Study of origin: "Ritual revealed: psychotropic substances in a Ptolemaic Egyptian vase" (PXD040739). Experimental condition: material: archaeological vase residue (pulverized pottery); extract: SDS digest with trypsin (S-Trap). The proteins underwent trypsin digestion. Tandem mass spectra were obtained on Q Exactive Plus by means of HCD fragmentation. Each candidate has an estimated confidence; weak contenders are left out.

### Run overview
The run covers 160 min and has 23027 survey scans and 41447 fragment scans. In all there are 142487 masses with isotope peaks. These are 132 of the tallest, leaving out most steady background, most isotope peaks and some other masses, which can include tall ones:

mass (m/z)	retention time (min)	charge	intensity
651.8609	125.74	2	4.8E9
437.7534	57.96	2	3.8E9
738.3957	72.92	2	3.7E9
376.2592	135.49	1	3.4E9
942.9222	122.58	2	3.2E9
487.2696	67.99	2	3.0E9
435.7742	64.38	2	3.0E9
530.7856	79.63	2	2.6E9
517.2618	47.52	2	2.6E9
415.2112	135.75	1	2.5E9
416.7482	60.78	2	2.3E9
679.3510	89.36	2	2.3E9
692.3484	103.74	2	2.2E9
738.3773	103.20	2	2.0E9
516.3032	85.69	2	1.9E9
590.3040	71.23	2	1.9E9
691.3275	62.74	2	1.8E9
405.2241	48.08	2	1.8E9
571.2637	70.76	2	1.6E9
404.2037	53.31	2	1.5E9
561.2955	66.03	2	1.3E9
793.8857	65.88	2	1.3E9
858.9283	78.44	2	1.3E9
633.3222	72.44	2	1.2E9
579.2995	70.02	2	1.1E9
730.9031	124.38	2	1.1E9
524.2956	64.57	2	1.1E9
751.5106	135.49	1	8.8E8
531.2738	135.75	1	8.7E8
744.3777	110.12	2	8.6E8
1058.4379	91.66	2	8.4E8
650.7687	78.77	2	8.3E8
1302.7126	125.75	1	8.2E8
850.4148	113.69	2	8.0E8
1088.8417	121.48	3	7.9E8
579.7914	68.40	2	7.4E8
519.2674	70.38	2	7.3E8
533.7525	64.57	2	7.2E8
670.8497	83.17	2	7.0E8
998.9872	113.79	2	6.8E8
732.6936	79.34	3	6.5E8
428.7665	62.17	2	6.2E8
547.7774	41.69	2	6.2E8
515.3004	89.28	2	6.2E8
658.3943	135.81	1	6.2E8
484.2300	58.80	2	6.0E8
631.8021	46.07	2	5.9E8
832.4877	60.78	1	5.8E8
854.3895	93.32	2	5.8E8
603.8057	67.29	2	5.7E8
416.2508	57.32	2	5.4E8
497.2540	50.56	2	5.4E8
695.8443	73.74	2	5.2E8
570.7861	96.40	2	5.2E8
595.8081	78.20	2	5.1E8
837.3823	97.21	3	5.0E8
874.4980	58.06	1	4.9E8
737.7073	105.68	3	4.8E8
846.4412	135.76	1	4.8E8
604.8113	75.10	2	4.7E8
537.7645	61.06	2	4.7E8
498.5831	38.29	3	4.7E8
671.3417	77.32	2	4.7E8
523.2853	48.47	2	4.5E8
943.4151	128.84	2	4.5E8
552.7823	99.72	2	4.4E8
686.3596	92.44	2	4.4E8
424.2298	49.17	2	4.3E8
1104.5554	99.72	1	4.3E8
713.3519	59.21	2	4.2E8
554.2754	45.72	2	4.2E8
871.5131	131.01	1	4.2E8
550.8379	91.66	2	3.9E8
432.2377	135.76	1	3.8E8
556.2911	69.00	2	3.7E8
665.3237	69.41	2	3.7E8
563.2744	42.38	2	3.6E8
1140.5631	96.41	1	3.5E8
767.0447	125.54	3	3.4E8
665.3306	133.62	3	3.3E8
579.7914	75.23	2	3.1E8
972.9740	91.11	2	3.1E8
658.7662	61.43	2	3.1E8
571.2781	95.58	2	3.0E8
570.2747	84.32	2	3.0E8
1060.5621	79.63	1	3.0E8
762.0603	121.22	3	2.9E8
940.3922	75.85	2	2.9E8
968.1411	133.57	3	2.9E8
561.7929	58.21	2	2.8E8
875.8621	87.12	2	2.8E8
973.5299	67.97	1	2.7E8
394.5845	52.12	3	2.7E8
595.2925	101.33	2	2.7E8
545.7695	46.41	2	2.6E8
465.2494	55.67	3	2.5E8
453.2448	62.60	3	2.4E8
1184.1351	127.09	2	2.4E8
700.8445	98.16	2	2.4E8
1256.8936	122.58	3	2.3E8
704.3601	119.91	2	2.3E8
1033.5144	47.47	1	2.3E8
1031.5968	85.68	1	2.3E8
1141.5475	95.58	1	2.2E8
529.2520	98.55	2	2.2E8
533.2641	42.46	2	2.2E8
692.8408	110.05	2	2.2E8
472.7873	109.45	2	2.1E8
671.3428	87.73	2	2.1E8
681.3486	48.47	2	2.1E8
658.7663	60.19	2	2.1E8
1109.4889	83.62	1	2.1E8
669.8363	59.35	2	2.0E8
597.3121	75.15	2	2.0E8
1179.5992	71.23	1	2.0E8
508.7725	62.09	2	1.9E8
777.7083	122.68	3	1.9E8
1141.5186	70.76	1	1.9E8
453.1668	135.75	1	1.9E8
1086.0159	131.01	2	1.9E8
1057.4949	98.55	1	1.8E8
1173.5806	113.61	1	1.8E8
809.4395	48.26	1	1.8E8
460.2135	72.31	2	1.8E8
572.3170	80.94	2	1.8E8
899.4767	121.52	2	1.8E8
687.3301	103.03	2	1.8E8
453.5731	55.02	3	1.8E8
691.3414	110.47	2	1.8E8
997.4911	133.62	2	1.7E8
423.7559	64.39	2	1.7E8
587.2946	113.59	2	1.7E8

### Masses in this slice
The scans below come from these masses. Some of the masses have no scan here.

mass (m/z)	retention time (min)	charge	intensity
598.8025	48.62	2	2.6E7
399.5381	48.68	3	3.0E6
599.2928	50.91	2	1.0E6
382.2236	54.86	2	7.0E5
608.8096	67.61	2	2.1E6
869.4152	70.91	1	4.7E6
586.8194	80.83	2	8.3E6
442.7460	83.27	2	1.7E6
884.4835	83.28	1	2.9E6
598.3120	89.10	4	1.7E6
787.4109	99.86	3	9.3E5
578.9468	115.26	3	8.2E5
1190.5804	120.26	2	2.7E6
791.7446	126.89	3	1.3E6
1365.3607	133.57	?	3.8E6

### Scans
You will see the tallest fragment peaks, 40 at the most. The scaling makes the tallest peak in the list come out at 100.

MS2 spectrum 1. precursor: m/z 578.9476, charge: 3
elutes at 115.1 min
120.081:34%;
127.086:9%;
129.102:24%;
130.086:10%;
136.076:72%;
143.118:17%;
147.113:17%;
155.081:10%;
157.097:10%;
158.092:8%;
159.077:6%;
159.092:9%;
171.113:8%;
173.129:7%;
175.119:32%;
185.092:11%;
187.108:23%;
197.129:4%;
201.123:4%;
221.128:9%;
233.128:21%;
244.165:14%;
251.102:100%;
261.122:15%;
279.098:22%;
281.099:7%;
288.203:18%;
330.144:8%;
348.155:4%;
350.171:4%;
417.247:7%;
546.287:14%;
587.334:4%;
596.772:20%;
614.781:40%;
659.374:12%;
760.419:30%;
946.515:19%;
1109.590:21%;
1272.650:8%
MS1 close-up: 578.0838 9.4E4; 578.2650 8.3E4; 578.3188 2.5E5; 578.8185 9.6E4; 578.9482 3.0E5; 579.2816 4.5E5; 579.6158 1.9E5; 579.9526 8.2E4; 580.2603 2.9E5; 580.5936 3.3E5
Peak identities:
y1 +R	175.12
y2 +L	288.20
y3 +E	417.25
y4 +E	546.29
y5 +I	659.37
y6 +T	760.42
y7 +K(+58.01)	946.52
y8 +Y	1109.59
y9 +Y	1272.65
b2 +DY	279.10
y1-NH3	158.09
a2	251.10
internal SP-CO	157.10
internal SP	185.09
internal PY-CO	233.13
internal PY	261.12
internal YSP-H2O	330.14
internal YSP	348.16
internal YK(+58.01)	350.17
imm(Y)	136.08
Top candidate: DYSPYYK(+58.01)TIEELR
ID confidence: likely
Other possibilities: none

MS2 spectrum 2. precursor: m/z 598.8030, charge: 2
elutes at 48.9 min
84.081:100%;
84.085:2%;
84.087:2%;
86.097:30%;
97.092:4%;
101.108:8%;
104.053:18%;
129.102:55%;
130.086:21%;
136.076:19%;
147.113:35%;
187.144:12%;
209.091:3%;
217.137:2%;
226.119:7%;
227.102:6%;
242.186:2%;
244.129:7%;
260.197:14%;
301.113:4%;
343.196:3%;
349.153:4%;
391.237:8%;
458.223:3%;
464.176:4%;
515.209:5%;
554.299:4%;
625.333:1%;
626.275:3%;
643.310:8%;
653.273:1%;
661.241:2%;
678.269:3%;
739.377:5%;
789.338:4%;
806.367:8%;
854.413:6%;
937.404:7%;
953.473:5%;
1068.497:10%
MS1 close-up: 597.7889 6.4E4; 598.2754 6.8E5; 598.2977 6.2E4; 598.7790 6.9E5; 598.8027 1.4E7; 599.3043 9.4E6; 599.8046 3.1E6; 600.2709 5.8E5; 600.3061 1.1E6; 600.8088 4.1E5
Peak identities:
y1 +K	147.11
y2 +I	260.20
y3 +M	391.24
y4 +Y	554.30
y5 +A	625.33
y6 +N	739.38
y7 +D	854.41
y8 +V	953.47
y9 +D	1068.50
b2 +KD	244.13
b3 +V	343.20
b4 +D	458.22
b6 +NA	643.31
b7 +Y	806.37
b8 +M	937.40
y1-H2O	129.10
y1-NH3	130.09
y2-H2O	242.19
b2-H2O	226.12
b2-NH3	227.10
b6-NH3	626.28
b7-NH3	789.34
a1	101.11
internal DNA	301.11
internal NAY	349.15
internal DNAY	464.18
imm(K-NH3)	84.08
imm(L/I)	86.10
imm(M)	104.05
imm(Y)	136.08
Top candidate: KDVDNAYMIK
ID confidence: near certain
Other possibilities: none

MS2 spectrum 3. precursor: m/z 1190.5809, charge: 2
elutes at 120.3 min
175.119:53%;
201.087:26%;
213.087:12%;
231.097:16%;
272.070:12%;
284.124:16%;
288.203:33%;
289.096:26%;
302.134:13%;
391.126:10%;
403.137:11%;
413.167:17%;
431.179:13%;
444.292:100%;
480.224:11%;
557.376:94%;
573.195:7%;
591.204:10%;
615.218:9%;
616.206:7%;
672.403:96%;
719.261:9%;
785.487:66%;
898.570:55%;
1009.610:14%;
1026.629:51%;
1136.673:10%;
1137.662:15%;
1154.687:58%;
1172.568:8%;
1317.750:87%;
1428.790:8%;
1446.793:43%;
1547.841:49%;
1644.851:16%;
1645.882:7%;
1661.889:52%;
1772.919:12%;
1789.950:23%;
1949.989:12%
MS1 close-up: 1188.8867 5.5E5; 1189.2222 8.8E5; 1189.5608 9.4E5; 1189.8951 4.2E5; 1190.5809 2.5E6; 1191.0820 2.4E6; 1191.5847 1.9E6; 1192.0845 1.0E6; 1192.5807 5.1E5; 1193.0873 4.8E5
Peak identities:
y1 +R	175.12
y2 +I	288.20
y3 +K(+27.99)	444.29
y4 +I	557.38
y5 +D	672.40
y6 +L	785.49
y7 +L	898.57
y8 +Q	1026.63
y9 +Q	1154.69
y10 +Y	1317.75
y11 +E	1446.79
y12 +T	1547.84
y13 +N	1661.89
y14 +Q	1789.95
y15 +C(+57.02)	1949.99
b2 +AE	201.09
b3 +T	302.13
b4 +E	431.18
b5 +C(+57.02)	591.20
b6 +Q	719.26
y8-NH3	1009.61
y9-H2O	1136.67
y9-NH3	1137.66
y11-H2O	1428.79
y13-NH3	1644.85
y14-NH3	1772.92
b3-H2O	284.12
b4-H2O	413.17
b5-H2O	573.20
internal ET-H2O	213.09
internal ET	231.10
internal C(+57.02)Q	289.10
internal TEC(+57.02)	391.13
internal C(+57.02)QN	403.14
Top candidate: AETEC(+57.02)QNTEYQQLLDIK(+27.99)IR
ID confidence: very likely
Other possibilities: none

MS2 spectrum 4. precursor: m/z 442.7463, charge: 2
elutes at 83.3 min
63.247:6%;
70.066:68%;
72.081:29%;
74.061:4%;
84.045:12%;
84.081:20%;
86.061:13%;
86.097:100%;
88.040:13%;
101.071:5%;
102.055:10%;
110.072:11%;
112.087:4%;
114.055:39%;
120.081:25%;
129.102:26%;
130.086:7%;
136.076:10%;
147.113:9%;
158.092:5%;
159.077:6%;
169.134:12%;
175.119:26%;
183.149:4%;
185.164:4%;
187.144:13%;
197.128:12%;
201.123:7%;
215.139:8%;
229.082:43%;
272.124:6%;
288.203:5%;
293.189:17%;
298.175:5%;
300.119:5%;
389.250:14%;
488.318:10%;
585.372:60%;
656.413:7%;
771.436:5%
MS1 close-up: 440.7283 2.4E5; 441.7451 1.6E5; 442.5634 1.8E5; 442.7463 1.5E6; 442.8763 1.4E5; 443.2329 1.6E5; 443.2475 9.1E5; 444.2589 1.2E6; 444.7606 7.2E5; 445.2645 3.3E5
Peak identities:
y1 +R	175.12
y2 +L	288.20
y3 +T	389.25
y4 +V	488.32
y5 +P	585.37
y5^2	293.19
y6 +A	656.41
y7 +D	771.44
b1 +(+42.01)-A	114.06
b2 +D	229.08
b3 +A	300.12
y1-NH3	158.09
a1	86.06
a3	272.12
internal PV-CO	169.13
internal TL-CO	187.14
internal PV	197.13
internal VT	201.12
internal TL	215.14
internal PVT	298.18
imm(P)	70.07
imm(V)	72.08
imm(T)	74.06
imm(L/I)	86.10
imm(D)	88.04
imm(R-NH3)	112.09
Top candidate: (+42.01)-ADAPVTLR
ID confidence: near certain
Other possibilities: none

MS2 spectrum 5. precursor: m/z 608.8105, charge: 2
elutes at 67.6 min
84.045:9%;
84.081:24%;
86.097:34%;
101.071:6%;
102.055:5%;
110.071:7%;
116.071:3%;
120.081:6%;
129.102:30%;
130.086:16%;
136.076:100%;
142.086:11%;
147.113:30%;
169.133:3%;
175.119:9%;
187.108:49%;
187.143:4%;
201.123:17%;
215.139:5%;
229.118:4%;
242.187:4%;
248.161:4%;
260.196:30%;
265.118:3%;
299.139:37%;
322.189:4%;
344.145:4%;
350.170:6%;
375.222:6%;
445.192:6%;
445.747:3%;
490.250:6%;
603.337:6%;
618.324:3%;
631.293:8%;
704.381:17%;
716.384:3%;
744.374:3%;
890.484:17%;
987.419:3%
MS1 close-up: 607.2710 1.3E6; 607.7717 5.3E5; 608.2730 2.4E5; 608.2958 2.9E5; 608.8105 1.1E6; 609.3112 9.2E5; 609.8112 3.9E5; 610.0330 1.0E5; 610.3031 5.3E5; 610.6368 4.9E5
Peak identities:
y1 +K	147.11
y2 +L	260.20
y3 +D	375.22
y4 +D	490.25
y5 +I	603.34
y6 +T	704.38
y7 +K(+58.01)	890.48
y7^2	445.75
y1-H2O	129.10
y1-NH3	130.09
y2-H2O	242.19
a2	299.14
internal TI-CO	187.14
internal ID-CO	201.12
internal TI	215.14
internal ID	229.12
internal IDD	344.15
internal YK(+58.01)	350.17
internal TIDD	445.19
imm(K-NH3)	84.08
imm(L/I)	86.10
imm(Y)	136.08
Top candidate: YYK(+58.01)TIDDLK
ID confidence: likely
Other possibilities: none

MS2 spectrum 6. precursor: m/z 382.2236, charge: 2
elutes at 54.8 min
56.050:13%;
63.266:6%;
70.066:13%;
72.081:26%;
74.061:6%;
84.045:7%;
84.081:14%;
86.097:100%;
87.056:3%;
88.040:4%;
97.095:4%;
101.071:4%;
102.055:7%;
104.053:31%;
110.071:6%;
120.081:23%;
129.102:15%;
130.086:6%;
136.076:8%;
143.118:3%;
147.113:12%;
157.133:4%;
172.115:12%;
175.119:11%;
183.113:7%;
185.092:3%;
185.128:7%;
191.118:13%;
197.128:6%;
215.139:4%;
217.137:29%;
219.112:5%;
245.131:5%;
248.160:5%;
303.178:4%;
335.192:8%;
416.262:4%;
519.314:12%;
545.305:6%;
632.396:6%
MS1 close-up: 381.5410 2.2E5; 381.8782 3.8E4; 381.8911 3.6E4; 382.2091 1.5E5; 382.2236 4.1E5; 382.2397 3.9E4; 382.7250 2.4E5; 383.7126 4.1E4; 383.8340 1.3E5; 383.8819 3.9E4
Peak identities:
y1 +K	147.11
y2 +T	248.16
y3 +S	335.19
y5 +AL	519.31
y6 +L	632.40
b2 +ML	245.13
y1-H2O	129.10
y1-NH3	130.09
a2	217.14
internal LA-CO	157.13
internal LA	185.13
imm(T)	74.06
imm(K-NH3)	84.08
imm(L/I)	86.10
imm(M)	104.05
Top candidate: MLALSTK
ID confidence: near certain
Other possibilities: none

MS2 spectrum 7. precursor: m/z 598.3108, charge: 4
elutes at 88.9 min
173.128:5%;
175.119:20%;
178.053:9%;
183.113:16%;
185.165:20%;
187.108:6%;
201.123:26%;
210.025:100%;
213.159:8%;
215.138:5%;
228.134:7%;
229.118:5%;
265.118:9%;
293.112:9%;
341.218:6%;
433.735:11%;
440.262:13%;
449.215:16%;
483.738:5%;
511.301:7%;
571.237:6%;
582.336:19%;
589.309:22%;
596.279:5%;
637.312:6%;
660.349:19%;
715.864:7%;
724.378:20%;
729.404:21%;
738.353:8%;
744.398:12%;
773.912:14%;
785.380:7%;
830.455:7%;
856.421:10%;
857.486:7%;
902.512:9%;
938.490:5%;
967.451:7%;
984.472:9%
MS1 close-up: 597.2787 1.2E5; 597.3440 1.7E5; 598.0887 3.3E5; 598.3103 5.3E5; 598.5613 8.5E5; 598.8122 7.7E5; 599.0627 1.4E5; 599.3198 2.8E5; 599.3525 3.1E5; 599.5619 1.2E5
Peak identities:
y1 +R	175.12
y7	902.51
y11^2	660.35
y12^2 +Q	724.38
y13^2 +V	773.91
y14^2 +L	830.46
y16^2 +SE	938.49
b2 +EV	229.12
y12-NH3^2	715.86
a2	201.12
internal LVQ	341.22
Top candidate: EVATNSELVQSGK(+58.01)SEISELRR
ID confidence: long shot
Other possibilities: none

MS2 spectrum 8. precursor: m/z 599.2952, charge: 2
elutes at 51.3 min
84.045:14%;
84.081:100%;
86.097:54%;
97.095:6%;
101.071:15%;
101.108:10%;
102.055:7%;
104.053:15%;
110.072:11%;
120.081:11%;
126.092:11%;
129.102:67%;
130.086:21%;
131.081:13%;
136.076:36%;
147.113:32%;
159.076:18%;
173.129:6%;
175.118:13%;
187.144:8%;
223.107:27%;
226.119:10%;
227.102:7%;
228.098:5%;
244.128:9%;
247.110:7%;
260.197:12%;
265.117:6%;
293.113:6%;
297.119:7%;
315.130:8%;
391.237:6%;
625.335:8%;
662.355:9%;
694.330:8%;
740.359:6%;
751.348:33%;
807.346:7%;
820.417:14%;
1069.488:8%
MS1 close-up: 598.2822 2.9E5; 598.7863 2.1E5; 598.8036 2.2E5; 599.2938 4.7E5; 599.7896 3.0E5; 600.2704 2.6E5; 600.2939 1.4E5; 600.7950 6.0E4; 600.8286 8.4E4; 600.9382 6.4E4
Against scan 2, the neutral mass is about 0.98 Da heavier. The peaks in common include that scan's b2, y1, y2, y3 and y5. Moved by the same mass: that scan's b7 to 807.35, y6 to 740.36, y9 to 1069.49.
Peak identities:
y1 +K	147.11
y2 +I	260.20
y3 +M	391.24
y5 +AY	625.34
y6 +N(+0.98)	740.36
y9 +DVD	1069.49
b2 +KD	244.13
b7	807.35
y1-H2O	129.10
y1-NH3	130.09
b2-H2O	226.12
b2-NH3	227.10
a1	101.11
imm(K-NH3)	84.08
imm(L/I)	86.10
imm(M)	104.05
imm(Y)	136.08
Top candidate: KDVDN(+0.98)AYMIK
ID confidence: near certain
Other possibilities: none

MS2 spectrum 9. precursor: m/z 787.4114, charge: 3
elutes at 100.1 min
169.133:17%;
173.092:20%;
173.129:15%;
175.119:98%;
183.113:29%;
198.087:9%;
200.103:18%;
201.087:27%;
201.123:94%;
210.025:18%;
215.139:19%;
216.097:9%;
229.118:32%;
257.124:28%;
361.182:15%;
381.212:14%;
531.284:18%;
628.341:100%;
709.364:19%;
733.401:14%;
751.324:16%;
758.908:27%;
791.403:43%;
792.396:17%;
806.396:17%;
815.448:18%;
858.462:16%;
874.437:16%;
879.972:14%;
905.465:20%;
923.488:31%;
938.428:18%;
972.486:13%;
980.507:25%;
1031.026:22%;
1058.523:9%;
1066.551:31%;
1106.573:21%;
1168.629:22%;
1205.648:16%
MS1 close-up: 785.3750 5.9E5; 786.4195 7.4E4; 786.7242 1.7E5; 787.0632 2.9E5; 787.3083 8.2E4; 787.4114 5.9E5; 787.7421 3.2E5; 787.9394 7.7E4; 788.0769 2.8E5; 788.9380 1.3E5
Peak identities:
y1 +R	175.12
y13^2	758.91
y14^2 +L	815.45
y15^2 +E	879.97
y16^2 +S	923.49
y17^2 +N	980.51
y18^2 +T	1031.03
y19^2 +A	1066.55
b2 +EV	229.12
a2	201.12
internal AT	173.09
internal TN-H2O	198.09
internal TN	216.10
Top candidate: EVATNSELVQSGKSEIS(+27.99)ELRR
ID confidence: long shot
Other possibilities: EVATNSELVQS(+27.99)GKSEISELRR [long shot]; EVATNSELVQSGKS(+27.99)EISELRR [long shot]; EVATNSELVQSGK(+27.99)SEISELRR [long shot]

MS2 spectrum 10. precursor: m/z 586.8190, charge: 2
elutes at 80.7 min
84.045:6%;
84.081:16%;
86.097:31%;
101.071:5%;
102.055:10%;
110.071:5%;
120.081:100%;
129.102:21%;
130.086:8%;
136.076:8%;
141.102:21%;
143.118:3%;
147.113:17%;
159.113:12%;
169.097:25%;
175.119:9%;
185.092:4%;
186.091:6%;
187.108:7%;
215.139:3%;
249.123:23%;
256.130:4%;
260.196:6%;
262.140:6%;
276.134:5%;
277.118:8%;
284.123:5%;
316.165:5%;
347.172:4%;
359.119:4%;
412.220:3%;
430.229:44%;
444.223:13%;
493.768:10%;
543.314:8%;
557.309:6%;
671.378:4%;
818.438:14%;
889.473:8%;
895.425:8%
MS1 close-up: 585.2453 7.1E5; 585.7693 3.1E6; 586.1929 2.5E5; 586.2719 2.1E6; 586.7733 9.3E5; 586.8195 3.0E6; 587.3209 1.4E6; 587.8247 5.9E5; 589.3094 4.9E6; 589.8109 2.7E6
Peak identities:
y1 +K	147.11
y2 +D	262.14
y4 +PA	430.23
y5 +I	543.31
y6 +Q	671.38
y7 +F	818.44
y8 +A	889.47
y9^2 +P	493.77
b2 +VS	187.11
y1-H2O	129.10
y1-NH3	130.09
y4-H2O	412.22
b2-H2O	169.10
a2	159.11
internal SP	185.09
internal SPA	256.13
internal FQ	276.13
internal PAD	284.12
internal PAF	316.17
internal AFQ	347.17
internal PAFQ	444.22
internal PAFQI	557.31
imm(Q-NH3)	84.05
imm(K-NH3)	84.08
imm(L/I)	86.10
imm(Q)	101.07
imm(F)	120.08
Top candidate: VSPAFQIPADK
ID confidence: near certain
Other possibilities: none

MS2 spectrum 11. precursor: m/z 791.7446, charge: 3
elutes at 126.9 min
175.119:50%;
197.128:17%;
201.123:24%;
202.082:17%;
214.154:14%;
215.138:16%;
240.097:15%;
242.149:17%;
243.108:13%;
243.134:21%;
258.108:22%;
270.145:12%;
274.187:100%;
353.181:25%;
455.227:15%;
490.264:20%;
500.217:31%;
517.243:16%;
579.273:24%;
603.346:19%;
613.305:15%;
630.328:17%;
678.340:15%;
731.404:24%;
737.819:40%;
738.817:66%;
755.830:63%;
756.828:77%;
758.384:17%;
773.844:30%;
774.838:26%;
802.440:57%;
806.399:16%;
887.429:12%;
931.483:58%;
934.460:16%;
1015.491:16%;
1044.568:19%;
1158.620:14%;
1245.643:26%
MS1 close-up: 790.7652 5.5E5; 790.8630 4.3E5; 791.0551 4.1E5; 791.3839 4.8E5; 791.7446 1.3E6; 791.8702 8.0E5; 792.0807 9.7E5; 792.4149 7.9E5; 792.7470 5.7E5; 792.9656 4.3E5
Peak identities:
y1 +R	175.12
y2 +V	274.19
y4 +TD	490.26
y5 +I	603.35
y6 +Q	731.40
y7 +A	802.44
y8 +E	931.48
y9 +L	1044.57
y10 +N	1158.62
y11 +S	1245.64
b2 +QL	242.15
b4 +QM(+15.99)	517.24
b5 +I	630.33
b6 +Q	758.38
b7 +E	887.43
b8 +Q	1015.49
b3-NH3	353.18
b4-NH3	500.22
b5-NH3	613.31
a2	214.15
internal IT-H2O	197.13
internal IS	201.12
internal SN	202.08
internal IT	215.14
internal QE-H2O	240.10
internal LE	243.13
internal QE	258.11
Top candidate: QLQM(+15.99)IQEQISNLEAQITDVR
ID confidence: near certain
Other possibilities: none

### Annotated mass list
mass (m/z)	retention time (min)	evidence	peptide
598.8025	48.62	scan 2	KDVDNAYMIK
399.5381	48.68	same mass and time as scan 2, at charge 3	KDVDNAYMIK
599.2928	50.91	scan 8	KDVDN(+0.98)AYMIK
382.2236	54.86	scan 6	MLALSTK
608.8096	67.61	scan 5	YYK(+58.01)TIDDLK (uncertain)
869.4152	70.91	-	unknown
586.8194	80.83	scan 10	VSPAFQIPADK
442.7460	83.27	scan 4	(+42.01)-ADAPVTLR
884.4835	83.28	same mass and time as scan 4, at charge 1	(+42.01)-ADAPVTLR
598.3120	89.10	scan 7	EVATNSELVQSGK(+58.01)SEISELRR (only a guess)
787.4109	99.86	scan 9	EVATNSELVQSGKSEIS(+27.99)ELRR (only a guess)
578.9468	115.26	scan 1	DYSPYYK(+58.01)TIEELR (uncertain)
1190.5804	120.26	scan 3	AETEC(+57.02)QNTEYQQLLDIK(+27.99)IR
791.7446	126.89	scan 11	QLQM(+15.99)IQEQISNLEAQITDVR
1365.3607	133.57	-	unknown